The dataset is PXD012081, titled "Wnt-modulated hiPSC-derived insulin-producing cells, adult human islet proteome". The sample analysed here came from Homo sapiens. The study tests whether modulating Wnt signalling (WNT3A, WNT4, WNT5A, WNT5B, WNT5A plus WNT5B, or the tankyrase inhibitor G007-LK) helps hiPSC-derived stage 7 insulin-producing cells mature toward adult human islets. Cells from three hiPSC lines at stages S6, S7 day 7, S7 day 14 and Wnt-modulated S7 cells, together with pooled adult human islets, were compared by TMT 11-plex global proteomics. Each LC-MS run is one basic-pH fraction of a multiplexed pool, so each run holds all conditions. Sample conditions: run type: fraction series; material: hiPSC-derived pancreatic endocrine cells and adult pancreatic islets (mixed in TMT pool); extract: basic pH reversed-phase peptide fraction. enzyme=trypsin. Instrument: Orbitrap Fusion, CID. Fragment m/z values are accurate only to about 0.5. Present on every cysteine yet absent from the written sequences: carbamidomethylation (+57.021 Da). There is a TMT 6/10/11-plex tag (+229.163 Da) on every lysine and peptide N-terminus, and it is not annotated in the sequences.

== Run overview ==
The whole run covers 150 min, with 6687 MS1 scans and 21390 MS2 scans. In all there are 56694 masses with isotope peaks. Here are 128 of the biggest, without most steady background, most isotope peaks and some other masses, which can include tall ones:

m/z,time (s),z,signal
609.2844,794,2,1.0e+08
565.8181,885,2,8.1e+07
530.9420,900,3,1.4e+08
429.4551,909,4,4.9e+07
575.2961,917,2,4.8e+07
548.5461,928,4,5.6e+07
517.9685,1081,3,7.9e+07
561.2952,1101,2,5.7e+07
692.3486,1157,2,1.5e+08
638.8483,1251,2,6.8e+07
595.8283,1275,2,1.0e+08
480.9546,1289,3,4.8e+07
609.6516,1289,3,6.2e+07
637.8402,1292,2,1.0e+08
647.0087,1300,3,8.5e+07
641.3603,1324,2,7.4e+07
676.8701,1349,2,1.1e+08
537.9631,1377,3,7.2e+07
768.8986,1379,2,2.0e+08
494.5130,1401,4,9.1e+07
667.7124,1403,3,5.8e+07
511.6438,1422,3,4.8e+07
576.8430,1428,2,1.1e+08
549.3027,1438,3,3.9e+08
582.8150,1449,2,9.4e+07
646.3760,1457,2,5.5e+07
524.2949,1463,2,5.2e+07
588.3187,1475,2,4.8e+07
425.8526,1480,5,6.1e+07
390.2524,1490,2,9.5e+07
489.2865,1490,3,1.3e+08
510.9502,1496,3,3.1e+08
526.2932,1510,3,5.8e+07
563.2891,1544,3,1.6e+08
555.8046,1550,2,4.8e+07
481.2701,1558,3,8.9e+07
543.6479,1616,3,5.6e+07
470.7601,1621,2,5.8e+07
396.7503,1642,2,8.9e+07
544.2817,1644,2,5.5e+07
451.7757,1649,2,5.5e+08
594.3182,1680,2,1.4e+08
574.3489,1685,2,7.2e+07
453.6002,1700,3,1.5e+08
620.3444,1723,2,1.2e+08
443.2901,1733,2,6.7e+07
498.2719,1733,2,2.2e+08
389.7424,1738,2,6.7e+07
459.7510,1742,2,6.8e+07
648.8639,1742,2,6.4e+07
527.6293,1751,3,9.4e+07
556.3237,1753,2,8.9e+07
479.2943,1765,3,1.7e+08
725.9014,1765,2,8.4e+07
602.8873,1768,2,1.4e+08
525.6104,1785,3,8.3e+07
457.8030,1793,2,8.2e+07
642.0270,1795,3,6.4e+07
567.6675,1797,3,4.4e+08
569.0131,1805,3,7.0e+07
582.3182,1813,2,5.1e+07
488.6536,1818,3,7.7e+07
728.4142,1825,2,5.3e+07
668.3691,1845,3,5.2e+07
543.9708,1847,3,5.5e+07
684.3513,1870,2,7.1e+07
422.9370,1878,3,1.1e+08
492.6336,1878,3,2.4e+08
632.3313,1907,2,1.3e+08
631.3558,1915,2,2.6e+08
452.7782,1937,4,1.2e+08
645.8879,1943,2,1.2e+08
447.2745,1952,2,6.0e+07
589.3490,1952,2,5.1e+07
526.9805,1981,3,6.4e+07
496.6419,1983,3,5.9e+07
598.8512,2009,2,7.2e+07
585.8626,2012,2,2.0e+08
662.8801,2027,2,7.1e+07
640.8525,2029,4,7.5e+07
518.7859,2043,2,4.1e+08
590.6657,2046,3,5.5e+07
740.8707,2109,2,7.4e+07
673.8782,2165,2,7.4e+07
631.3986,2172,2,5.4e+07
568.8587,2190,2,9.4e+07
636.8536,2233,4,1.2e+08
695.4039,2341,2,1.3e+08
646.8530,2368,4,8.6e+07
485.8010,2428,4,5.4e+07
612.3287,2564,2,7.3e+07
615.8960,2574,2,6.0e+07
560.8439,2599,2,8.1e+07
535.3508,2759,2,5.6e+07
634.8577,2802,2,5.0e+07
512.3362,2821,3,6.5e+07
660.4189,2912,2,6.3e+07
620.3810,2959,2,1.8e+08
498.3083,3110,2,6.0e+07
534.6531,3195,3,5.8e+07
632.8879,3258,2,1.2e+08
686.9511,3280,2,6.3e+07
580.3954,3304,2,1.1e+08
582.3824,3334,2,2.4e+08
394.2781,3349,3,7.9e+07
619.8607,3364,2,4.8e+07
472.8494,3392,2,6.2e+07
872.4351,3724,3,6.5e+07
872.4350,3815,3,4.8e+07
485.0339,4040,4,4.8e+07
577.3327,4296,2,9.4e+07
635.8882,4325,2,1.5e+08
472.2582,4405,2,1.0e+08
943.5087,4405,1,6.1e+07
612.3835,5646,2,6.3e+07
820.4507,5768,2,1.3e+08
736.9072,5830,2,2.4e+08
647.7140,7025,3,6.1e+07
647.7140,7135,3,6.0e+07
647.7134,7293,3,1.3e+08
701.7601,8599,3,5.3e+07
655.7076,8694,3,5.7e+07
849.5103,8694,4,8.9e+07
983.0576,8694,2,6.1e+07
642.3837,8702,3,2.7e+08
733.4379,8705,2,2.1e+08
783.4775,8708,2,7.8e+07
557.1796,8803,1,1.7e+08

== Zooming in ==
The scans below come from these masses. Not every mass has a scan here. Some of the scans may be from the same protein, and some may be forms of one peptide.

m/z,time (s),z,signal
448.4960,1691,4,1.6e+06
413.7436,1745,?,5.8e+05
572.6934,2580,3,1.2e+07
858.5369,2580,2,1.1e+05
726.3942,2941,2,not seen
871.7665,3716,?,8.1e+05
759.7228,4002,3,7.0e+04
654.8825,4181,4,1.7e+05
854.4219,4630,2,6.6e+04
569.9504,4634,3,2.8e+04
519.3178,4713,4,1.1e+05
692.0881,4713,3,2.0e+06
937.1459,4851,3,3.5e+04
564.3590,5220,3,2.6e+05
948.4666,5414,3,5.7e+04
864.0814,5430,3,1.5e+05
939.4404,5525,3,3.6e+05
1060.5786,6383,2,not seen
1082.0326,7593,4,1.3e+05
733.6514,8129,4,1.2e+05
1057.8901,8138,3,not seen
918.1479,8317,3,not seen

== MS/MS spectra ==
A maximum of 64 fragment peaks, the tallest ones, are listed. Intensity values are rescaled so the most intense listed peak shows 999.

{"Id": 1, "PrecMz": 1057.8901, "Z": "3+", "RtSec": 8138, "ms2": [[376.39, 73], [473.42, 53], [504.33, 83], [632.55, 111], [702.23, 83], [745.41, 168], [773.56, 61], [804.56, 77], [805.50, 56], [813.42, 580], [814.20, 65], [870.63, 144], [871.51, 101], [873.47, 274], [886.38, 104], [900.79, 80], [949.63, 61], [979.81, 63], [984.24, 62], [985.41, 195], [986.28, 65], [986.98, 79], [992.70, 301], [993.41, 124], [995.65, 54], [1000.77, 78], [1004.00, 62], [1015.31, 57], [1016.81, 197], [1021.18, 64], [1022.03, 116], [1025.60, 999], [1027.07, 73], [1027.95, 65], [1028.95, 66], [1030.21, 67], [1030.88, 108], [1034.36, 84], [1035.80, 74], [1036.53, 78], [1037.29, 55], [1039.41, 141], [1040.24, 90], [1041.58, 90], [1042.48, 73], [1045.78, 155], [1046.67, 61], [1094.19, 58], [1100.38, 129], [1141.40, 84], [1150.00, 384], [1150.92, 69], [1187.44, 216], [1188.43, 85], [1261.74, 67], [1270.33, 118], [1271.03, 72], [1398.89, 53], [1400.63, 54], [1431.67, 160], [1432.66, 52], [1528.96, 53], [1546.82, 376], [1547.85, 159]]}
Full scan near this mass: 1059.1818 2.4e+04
Proposed peptide: SNGTIALVDDSEDPGANVSNIQLQQK (prob. 0.99)
From: Coiled-coil domain-containing protein 91 (CCDC91, Q7Z6B0)
Fragment assignments:
ion	m/z
y2 +QK	504.33
y3 +Q	632.55
y4 +L	745.41
y5 +Q	873.47
y8 +SNI	1187.44
y10 +NV	1400.63
y12 +GA	1528.96
y13^2 +P	813.42
y14^2 +D	870.63
y18^2	1094.19
b5	702.23
b8 +ALV	985.41
b12	1431.67
b13 +D	1546.82
b18^2	992.70
b21^2 +SNI	1150.00
b23^2 +QL	1270.33
b25^2 +QQ	1398.89
b23-H2O^2	1261.74
b7 or b16^2	886.38
b9 or y7	1100.38
b8 M+1	986.28
y8 M+1	1188.43
b12 M+1	1432.66
b13 M+1	1547.85

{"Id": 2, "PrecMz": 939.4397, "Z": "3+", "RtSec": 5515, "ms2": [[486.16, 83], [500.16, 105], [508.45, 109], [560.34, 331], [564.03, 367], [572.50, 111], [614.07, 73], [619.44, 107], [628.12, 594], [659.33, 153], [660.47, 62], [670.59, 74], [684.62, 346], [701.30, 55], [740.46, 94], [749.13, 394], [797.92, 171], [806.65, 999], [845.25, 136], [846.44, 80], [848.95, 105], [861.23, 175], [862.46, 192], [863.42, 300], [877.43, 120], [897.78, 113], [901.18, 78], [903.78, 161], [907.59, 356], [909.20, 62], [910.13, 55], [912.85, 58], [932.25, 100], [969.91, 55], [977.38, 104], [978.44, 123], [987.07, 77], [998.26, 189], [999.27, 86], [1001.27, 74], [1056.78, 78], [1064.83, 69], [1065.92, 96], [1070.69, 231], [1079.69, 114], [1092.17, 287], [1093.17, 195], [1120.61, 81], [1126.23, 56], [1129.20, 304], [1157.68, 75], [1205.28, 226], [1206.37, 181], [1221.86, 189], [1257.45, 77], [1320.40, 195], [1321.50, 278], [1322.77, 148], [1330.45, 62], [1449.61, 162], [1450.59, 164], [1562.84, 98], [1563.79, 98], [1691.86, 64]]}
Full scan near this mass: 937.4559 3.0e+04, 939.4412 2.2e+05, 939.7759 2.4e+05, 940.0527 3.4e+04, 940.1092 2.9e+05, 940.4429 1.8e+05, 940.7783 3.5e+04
Proposed peptide: QQNTCHQQLEDLCSWVGQAER (prob. 0.99)
From: Microtubule-actin cross-linking factor 1, isoforms 1/2/3/4/5 (MACF1, Q9UPN3)
Fragment assignments:
ion	m/z
y5	560.34
y6 +V	659.33
y7 +W	845.25
y8 +S	932.25
y9 +C	1092.17
y10 +L	1205.28
y11 +D	1320.40
y12 +E	1449.61
y16^2	978.44
b2 +QQ	486.16
b4 +NT	701.30
b5 +C	861.23
b6 +H	998.26
b7 +Q	1126.23
b7^2	564.03
b8^2 +Q	628.12
b9^2 +L	684.62
b10^2 +E	749.13
b11^2 +D	806.65
b15^2	1079.69
b16^2 +V	1129.20
b19^2 +GQA	1257.45
b20^2 +E	1321.50
b14-H2O^2	977.38
y6 M+1	660.47
y7 M+1	846.44
b6 M+1	999.27
y9 M+1	1093.17
y10 M+1	1206.37
y12 M+1	1450.59

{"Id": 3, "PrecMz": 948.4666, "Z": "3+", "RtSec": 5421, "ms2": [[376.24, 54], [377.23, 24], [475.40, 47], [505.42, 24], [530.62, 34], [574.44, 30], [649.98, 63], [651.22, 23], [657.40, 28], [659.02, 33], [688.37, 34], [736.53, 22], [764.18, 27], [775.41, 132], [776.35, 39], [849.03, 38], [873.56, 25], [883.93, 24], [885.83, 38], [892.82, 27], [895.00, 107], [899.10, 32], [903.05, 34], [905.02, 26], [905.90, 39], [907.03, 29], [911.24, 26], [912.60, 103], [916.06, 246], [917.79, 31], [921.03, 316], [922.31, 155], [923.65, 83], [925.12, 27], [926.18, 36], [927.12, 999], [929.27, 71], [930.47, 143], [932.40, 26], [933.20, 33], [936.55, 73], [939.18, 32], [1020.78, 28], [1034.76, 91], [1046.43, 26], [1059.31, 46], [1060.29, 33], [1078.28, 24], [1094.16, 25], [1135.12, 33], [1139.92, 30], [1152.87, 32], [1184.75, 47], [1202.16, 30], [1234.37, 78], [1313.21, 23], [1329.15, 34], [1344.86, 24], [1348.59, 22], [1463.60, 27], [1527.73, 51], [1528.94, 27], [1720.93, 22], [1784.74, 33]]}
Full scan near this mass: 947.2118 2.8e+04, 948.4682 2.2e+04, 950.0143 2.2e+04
Proposed peptide: FCNIM[Oxidation]GSSNGVDQEHFSNVVK (prob. 0.99)
From: Tropomodulin-3 (TMOD3, Q9NYL9)
Fragment assignments:
ion	m/z
y1 +K	376.24
y2 +V	475.40
y3 +V	574.44
y4 +N	688.37
y5 +S	775.41
y6 +F	922.31
y14^2	895.00
b5	911.24
b10^2	657.40
b12 +VD	1527.73
b14 +QE	1784.74
b14^2	892.82
b16^2 +HF	1034.76
b14-H2O^2	883.93
y5 M+1	776.35

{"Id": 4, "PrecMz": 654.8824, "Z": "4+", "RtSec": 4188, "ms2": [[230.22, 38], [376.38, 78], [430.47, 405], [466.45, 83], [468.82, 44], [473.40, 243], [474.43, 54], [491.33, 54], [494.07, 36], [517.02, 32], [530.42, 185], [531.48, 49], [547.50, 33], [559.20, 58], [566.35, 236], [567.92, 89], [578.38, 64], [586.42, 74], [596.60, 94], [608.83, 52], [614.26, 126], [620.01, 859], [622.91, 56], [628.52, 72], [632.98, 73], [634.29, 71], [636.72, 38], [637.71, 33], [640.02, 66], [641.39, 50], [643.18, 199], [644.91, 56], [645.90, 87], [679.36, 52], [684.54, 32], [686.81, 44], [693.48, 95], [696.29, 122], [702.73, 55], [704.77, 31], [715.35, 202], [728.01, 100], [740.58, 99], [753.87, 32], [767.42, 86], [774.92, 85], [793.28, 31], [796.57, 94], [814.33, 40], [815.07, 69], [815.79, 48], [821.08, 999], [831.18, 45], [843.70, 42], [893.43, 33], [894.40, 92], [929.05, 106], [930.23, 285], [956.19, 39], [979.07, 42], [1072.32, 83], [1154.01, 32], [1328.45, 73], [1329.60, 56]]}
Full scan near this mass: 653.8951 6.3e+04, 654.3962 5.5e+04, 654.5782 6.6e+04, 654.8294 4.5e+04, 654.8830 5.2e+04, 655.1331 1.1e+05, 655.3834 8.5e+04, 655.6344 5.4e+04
Proposed peptide: SLEFSYQEDKPTKK (prob. 0.90)
From: Peroxidasin homolog (PXDN, Q92626)
Fragment assignments:
ion	m/z
y1 +K	376.38
y4^2 +PTK	466.45
y5^2 +K	644.91
y8^2 +QED	831.18
y10^2 +SY	956.19
b2 +SL	430.47
b3 +E	559.20
b5 +FS	793.28
b9	1328.45
b10^2 +K	843.70
y7^2 or y13^3	767.42
b9 M+1	1329.60

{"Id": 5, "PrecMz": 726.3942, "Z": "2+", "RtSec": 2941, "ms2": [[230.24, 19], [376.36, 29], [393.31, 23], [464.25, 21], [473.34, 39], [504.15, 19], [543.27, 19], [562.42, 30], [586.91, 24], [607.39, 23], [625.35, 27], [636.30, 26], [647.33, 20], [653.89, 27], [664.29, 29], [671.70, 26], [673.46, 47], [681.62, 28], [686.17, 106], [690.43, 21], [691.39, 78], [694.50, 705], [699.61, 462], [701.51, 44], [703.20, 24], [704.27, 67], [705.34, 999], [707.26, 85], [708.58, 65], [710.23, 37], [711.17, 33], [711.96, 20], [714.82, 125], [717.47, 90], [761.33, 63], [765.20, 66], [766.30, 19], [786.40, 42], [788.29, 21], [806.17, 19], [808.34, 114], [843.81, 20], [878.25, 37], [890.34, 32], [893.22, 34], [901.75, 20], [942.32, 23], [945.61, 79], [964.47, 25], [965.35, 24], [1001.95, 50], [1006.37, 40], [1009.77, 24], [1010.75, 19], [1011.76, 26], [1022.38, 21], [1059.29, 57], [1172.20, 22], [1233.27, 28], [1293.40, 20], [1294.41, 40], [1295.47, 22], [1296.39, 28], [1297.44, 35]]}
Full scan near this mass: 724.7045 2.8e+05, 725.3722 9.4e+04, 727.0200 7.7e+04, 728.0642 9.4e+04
Proposed peptide: SLSEDEWK (prob. 0.70)
From: Zinc finger homeobox protein 3 (ZFHX3, Q15911), if the peptide is right
Fragment assignments:
ion	m/z
y1 +K	376.36
y2 +W	562.42
y3 +E	691.39
y6 +SED	1022.38
b5	761.33
b6 +E	890.34
y3-H2O	673.46
parent-H2O^2	717.47

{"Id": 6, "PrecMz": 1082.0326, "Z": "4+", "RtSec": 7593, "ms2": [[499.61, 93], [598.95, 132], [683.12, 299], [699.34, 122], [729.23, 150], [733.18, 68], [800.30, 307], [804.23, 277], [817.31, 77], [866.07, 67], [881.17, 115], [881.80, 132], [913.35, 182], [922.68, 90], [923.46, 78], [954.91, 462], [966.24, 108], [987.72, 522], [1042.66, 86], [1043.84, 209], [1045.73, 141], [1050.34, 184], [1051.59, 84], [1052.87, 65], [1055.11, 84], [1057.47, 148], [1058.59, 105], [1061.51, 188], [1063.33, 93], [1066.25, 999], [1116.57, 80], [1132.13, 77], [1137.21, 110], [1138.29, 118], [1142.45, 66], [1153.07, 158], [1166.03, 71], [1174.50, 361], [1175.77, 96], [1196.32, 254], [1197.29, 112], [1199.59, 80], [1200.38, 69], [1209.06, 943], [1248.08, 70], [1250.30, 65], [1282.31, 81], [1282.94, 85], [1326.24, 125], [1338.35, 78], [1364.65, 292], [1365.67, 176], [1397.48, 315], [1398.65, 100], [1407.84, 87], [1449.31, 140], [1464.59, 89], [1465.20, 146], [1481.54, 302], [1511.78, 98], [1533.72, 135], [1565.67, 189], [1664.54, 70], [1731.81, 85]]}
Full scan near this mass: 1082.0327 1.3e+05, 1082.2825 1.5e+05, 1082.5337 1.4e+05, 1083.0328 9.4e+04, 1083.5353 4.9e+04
Proposed peptide: RPSYAPPPTPAPATQM[Oxidation]PSTPGFVGYNPYSHLAYNNYR (prob. 0.99)
From: SWI/SNF-related matrix-associated actin-dependent regulator of chromatin subfamily E member 1 (SMARCE1, Q969G3)
Fragment assignments:
ion	m/z
y5	729.23
y6 +A	800.30
y7 +L	913.35
y8 +H	1050.34
y11 +PYS	1397.48
y11^2	699.34
y12 +N	1511.78
y14 +GY	1731.81
y18^2	1066.25
y21^2 +PST	1209.06
y22^2 +M[Oxidation]	1282.94
y26^2	1481.54
y26^3	987.72
y28^2 +PA	1565.67
y28^3	1043.84
y30^2 +PT	1664.54
y31^3 +P	1142.45
b4	733.18
b5 +A	804.23
b7^2 +PP	499.61
b9^2 +PT	598.95
b11 +PA	1364.65
b11^2	683.12
b14^2 +PAT	817.31
b16^2 +QM[Oxidation]	954.91
b21^2	1174.50
b22^2 +F	1248.08
b24^2 +VG	1326.24
b25^2 +Y	1407.84
b26^2 +N	1465.20
b30^3	1138.29
b32^3 +LA	1199.59
y18-H2O^2	1057.47
b20-H2O^2 or y9	1137.21
b11 M+1	1365.67
y11 M+1	1398.65

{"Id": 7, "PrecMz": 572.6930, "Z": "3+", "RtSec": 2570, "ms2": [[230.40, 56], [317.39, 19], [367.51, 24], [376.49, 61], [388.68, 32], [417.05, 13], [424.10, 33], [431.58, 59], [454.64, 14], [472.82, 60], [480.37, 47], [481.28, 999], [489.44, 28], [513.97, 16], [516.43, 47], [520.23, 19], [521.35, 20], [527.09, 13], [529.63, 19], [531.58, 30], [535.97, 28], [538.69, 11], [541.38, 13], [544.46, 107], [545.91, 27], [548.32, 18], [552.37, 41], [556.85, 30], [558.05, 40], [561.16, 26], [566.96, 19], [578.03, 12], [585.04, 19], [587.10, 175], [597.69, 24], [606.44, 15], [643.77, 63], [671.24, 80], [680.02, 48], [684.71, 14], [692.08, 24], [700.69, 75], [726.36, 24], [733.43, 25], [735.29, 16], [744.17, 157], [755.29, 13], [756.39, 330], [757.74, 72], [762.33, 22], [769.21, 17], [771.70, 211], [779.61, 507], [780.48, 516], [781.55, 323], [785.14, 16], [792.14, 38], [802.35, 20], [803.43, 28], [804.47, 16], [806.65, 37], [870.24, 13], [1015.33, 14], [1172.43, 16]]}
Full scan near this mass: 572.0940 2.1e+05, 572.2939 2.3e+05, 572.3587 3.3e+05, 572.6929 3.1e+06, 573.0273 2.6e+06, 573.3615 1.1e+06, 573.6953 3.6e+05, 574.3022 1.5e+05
Proposed peptide: SNLPDNLKK (prob. 0.99)
From: Cytoplasmic dynein 1 heavy chain 1 (DYNC1H1, Q14204)
Fragment assignments:
ion	m/z
y1 +K	376.49
y2^2 +K	367.51
y4^2 +NL	481.28
y6^2 +PD	587.10
y7^2 +L	643.77
y8^2 +N	700.69
b2 +SN	431.58
b3 +L	544.46
b5 +PD	756.39
b8^2 +NLK	671.24
a3	516.43

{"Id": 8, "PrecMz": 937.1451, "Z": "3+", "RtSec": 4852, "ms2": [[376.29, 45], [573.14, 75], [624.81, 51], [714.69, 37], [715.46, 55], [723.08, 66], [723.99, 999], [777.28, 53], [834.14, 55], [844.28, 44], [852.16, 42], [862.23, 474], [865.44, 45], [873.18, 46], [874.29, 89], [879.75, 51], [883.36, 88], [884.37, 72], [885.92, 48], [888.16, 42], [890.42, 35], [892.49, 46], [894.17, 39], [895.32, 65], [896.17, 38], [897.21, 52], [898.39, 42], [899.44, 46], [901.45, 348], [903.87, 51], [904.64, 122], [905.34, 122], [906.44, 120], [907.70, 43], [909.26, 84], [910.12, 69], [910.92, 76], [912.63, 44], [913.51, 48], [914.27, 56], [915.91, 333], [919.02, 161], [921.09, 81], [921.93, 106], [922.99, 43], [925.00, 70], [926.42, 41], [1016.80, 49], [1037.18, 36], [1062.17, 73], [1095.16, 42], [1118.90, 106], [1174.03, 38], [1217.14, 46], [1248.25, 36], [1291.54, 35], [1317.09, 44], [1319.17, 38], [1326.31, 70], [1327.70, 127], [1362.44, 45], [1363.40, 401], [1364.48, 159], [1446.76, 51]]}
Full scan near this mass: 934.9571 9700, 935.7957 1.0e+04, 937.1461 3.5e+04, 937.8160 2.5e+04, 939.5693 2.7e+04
Proposed peptide: VEDTCVEWDPTGGKGQESK (prob. 0.98)
From: FSD1-like protein (FSD1L, Q9BXM9)
Fragment assignments:
ion	m/z
y1 +K	376.29
y5	777.28
y10	1446.76
y10^2	723.99
y12^2 +WD	874.29
y16^2	1118.90
b3 +VED	573.14
b5 +TC	834.14
b9	1363.40
b14^2	1016.80
b17^2 +GQE	1174.03
a6	905.34
b9 M+1	1364.48

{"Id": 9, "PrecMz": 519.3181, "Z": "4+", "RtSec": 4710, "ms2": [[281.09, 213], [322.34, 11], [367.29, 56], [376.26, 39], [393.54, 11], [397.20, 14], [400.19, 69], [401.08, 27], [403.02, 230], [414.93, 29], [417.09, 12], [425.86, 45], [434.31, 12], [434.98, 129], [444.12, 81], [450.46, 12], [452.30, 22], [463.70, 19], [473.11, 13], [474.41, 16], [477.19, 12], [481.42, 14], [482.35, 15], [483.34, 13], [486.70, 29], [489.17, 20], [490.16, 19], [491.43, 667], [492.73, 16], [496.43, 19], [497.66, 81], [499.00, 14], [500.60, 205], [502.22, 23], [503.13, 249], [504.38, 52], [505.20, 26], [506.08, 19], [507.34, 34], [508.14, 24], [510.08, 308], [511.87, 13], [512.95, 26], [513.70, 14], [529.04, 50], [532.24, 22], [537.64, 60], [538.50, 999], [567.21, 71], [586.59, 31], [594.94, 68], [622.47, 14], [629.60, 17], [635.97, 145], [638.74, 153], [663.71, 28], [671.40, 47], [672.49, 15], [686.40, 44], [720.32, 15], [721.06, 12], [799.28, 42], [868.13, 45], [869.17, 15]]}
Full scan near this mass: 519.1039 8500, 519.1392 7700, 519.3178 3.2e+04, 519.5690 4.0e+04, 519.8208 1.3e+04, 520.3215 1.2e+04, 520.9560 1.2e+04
Proposed peptide: STNPGISIGDVAKK (prob. 0.99)
From: High mobility group protein B3 (HMGB3, O15347)
Fragment assignments:
ion	m/z
y1 +K	376.26
y2^2 +K	367.29
y3^2 +A	403.02
y5^2 +DV	510.08
y6^2 +G	538.50
y7^2 +I	594.94
y8^2 +S	638.74
b3 +STN	532.24
b5 +PG	686.40
b7^2 +IS	444.12
b8^2 +I	500.60
b11^2 +GDV	635.97
b12^2 +A	671.40
b7-H2O^2	434.98
b8-H2O^2	491.43

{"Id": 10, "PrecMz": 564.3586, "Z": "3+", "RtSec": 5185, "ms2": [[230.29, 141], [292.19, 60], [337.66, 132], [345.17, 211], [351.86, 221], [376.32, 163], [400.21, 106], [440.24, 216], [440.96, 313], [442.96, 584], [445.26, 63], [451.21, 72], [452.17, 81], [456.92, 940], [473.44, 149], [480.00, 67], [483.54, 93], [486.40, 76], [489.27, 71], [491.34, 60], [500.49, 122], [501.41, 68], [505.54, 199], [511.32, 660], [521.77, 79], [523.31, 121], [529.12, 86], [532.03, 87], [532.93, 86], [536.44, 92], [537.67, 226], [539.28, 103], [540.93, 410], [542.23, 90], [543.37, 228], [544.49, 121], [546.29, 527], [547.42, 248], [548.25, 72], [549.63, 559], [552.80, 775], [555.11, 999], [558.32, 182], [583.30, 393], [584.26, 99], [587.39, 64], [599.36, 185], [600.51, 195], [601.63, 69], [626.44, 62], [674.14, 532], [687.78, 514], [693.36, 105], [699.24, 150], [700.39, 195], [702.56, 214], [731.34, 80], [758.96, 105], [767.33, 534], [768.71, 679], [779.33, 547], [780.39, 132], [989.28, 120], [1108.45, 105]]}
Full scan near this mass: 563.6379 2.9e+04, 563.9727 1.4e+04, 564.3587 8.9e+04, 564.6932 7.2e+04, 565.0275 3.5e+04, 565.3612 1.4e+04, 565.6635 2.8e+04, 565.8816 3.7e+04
Proposed peptide: DKPLPVPPTLR (prob. 0.99)
From: E3 ubiquitin-protein ligase CBL (CBL, P22681)
Fragment assignments:
ion	m/z
y5	583.30
y5^2	292.19
y7 +PV	779.33
y10^2 +KPL	674.14
b1 +D	345.17
b2^2 +K	351.86
b3^2 +P	400.21
b4^2 +L	456.92
b5^2 +P	505.54
b6^2 +V	555.11
b10^2	758.96
b9-H2O^2	693.36
b9^2 or b2	702.56
y5 M+1	584.26
y7 M+1	780.39

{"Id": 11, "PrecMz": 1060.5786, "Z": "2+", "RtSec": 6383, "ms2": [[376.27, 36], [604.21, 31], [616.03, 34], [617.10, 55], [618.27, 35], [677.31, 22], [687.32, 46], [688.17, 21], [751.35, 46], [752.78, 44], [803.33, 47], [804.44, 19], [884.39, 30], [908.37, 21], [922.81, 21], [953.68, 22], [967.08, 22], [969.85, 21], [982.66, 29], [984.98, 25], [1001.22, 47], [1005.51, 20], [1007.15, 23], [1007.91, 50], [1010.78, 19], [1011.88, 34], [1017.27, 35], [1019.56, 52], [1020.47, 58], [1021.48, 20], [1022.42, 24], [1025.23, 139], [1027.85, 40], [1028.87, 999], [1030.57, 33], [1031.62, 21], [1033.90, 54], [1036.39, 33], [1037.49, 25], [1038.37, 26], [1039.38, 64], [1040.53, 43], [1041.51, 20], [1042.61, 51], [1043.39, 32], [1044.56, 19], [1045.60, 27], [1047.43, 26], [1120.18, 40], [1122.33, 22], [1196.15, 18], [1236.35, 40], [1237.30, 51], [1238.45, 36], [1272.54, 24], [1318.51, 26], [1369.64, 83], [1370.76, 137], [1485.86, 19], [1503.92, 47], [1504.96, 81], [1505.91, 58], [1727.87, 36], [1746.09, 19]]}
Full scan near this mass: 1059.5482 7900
Proposed peptide: LCTM[Oxidation]PPVGTDLNTVK (prob. 0.90)
From: Microtubule-actin cross-linking factor 1, isoforms 1/2/3/4/5 (MACF1, Q9UPN3)
Fragment assignments:
ion	m/z
y1 +K	376.27
y7	1019.56
y11	1369.64
b3 +LCT	604.21
b4 +M[Oxidation]	751.35
b7 +PPV	1044.56
b14-NH3	1727.87

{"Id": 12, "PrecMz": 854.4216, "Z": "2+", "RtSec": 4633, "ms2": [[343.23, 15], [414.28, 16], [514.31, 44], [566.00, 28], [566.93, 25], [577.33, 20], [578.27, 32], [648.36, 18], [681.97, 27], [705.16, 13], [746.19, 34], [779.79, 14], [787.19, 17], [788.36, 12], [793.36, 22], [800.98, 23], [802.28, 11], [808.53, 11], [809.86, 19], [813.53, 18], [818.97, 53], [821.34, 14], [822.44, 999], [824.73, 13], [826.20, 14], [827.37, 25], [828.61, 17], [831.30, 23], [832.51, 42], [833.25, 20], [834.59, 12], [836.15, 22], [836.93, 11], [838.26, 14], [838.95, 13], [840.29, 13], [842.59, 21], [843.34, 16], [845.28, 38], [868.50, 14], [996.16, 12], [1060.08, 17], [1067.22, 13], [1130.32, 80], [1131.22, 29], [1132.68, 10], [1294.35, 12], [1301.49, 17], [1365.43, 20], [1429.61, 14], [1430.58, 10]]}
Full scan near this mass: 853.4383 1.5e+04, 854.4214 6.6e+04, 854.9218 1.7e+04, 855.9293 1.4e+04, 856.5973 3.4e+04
Proposed peptide: IAYAGYFDQQM[Oxidation]R (prob. 0.99)
From: Cytoplasmic dynein 1 heavy chain 1 (DYNC1H1, Q14204)
Fragment assignments:
ion	m/z
y4	578.27
b3 +IAY	577.33
b8	1130.32
parent-H2O^2	845.28
b8 M+1	1131.22

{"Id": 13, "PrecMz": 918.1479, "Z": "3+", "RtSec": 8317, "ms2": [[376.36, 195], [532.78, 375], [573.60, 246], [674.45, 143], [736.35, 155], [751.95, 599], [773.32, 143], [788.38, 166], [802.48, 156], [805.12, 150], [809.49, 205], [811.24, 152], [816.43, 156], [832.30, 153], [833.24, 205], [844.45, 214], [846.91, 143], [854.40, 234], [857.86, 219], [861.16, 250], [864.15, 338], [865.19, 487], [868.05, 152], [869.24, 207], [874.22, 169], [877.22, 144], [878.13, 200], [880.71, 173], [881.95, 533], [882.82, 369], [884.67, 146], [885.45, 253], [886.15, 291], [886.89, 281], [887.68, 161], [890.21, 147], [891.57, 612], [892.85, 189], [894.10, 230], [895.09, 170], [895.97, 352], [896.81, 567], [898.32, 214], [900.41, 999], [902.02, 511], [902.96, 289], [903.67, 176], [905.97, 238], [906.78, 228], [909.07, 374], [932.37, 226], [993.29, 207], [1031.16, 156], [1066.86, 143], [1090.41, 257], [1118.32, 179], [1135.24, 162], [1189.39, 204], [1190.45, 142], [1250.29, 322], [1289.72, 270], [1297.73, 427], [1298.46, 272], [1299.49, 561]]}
Proposed peptide: SQQYEQAADAELAWVAETKR (prob. 0.99)
From: Microtubule-actin cross-linking factor 1, isoforms 1/2/3/4/5 (MACF1, Q9UPN3)
Fragment assignments:
ion	m/z
y11^2	751.95
y12^2 +D	809.49
y14^2 +AA	880.71
b4	736.35
b19^2	1289.72
y5-NH3	816.43
b14-H2O^2	902.02

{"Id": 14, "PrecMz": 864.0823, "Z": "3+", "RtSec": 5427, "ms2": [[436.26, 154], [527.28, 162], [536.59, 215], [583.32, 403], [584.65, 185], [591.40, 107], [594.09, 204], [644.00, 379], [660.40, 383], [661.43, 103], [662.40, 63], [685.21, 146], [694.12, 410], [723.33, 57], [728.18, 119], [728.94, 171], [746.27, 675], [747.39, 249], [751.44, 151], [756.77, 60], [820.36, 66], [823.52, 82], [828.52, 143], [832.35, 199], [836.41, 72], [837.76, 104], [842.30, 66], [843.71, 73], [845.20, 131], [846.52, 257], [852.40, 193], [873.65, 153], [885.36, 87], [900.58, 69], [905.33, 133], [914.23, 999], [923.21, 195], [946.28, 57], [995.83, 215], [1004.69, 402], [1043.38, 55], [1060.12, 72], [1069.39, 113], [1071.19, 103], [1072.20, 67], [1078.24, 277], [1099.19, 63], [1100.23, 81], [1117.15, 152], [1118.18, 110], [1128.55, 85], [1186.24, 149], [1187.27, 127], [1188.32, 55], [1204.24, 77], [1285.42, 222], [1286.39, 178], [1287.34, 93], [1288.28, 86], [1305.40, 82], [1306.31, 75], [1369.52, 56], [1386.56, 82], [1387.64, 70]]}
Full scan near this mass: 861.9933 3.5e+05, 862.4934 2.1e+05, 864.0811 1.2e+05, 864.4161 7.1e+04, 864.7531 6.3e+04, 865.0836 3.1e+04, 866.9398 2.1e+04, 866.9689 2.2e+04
Proposed peptide: ITSEPQDADVTSGNTVYFTCR (prob. 0.99)
From: Peroxidasin homolog (PXDN, Q92626)
Fragment assignments:
ion	m/z
y3 +TCR	436.26
y4 +F	583.32
y5 +Y	746.27
y6 +V	845.20
y7 +T	946.28
y11	1305.40
b4	660.40
b6 +PQ	885.36
b11	1386.56
b11^2	694.12
b15^2	873.65
b16^2 +V	923.21
b17^2 +Y	1004.69
b18^2 +F	1078.24
b19^2 +T	1128.55
y13-H2O^2	751.44
b13-H2O^2	756.77
b16-H2O^2	914.23
b4 M+1	661.43
y5 M+1	747.39
y11 M+1	1306.31

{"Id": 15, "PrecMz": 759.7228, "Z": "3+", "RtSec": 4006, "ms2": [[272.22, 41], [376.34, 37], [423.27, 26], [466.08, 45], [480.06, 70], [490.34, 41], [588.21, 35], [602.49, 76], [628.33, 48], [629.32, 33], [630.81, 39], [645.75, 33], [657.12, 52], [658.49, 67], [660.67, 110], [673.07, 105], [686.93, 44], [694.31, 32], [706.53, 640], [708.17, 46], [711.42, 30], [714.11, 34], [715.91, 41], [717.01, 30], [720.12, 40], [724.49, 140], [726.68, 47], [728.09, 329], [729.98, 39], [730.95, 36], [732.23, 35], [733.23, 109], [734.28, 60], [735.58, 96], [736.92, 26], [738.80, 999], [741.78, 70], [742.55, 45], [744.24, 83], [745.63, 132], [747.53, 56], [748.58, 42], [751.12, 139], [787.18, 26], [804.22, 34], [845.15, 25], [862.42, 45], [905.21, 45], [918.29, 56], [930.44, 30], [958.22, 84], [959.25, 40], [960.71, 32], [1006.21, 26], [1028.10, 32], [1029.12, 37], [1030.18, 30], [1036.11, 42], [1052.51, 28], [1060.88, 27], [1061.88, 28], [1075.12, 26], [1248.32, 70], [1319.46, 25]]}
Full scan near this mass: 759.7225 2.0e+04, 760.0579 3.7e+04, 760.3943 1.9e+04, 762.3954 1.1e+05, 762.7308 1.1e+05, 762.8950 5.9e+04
Proposed peptide: ARDCLIPM[Oxidation]GITSENVAER (prob. 0.99)
From: 3-ketoacyl-CoA thiolase, peroxisomal (ACAA1, P09110)
Fragment assignments:
ion	m/z
y5	588.21
y12^2	660.67
b4	732.23
b10^2	686.93

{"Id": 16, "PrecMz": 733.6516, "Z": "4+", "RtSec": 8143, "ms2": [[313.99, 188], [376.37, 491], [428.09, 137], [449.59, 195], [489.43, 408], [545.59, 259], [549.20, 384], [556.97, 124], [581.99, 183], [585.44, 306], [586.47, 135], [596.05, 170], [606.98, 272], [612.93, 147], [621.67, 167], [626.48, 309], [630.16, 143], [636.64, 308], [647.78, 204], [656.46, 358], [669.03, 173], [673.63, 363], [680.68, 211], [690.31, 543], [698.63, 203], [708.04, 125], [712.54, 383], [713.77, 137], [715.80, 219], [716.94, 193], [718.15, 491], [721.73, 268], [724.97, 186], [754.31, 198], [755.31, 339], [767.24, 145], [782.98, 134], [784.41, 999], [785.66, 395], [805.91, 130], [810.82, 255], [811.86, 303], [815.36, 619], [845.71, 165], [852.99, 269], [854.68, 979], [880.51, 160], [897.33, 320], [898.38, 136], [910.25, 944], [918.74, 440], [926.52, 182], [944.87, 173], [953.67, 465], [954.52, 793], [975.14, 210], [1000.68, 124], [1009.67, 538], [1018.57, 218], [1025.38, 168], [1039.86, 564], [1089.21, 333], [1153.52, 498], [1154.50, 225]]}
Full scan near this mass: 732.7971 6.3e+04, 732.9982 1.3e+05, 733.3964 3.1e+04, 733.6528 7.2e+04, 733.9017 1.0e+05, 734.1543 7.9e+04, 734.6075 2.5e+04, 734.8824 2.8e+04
Proposed peptide: LLEAQLQAQSLEHEEEVEHLK (prob. 0.99)
From: Unconventional myosin-Vb (MYO5B, Q9ULV0)
Fragment assignments:
ion	m/z
y1 +K	376.37
y2 +L	489.43
y3 +H	626.48
y3^2	313.99
y7^2	556.97
y10^2 +EHE	754.31
y13^2 +QSL	918.74
y14^3 +A	636.64
b3 +LLE	585.44
b5 +AQ	784.41
b15^2	975.14
b16^2 +E	1039.86
b17^2 +V	1089.21
b18^2 +E	1153.52
b19^3 +H	815.36
b4 or b10^2	656.46
y5 or y12^2	854.68
b3 M+1	586.47

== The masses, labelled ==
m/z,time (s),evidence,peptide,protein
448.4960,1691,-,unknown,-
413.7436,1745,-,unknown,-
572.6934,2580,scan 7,SNLPDNLKK,DYNC1H1
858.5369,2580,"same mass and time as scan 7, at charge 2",SNLPDNLKK,DYNC1H1
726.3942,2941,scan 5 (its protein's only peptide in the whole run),SLSEDEWK (uncertain),"ZFHX3, if the peptide is right (rests on one peptide)"
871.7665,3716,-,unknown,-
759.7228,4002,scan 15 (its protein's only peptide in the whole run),ARDCLIPM[Oxidation]GITSENVAER,ACAA1 (rests on one peptide)
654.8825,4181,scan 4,SLEFSYQEDKPTKK,PXDN
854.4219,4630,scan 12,IAYAGYFDQQM[Oxidation]R,DYNC1H1
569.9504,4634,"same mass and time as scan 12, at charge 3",IAYAGYFDQQM[Oxidation]R,DYNC1H1
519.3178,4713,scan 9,STNPGISIGDVAKK,HMGB3
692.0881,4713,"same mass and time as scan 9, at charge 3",STNPGISIGDVAKK,HMGB3
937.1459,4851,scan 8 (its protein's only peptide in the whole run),VEDTCVEWDPTGGKGQESK,FSD1L (rests on one peptide)
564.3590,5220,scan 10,DKPLPVPPTLR,CBL
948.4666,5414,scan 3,FCNIM[Oxidation]GSSNGVDQEHFSNVVK,TMOD3
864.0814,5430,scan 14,ITSEPQDADVTSGNTVYFTCR,PXDN
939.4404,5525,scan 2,QQNTCHQQLEDLCSWVGQAER,MACF1
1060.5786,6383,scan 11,LCTM[Oxidation]PPVGTDLNTVK,MACF1
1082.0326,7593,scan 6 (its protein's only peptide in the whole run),RPSYAPPPTPAPATQM[Oxidation]PSTPGFVGYNPYSHLAYNNYR,SMARCE1 (rests on one peptide)
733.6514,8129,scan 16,LLEAQLQAQSLEHEEEVEHLK,MYO5B
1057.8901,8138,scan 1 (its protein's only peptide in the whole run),SNGTIALVDDSEDPGANVSNIQLQQK,CCDC91 (rests on one peptide)
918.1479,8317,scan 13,SQQYEQAADAELAWVAETKR,MACF1

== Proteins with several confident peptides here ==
- Scans 2, 11 and 13: 3 peptides of Microtubule-actin cross-linking factor 1, isoforms 1/2/3/4/5 (MACF1, Q9UPN3). These scans cover residues 3615-3635, 5673-5692 and 6136-6150 of its 7388 residues.
- Scans 4 and 14: 2 peptides of Peroxidasin homolog (PXDN, Q92626). These scans cover residues 248-268 and 1337-1350 of its 1479 residues.
- Scans 7 and 12: 2 peptides of Cytoplasmic dynein 1 heavy chain 1 (DYNC1H1, Q14204). These scans cover residues 2026-2034 and 3514-3525 of its 4646 residues.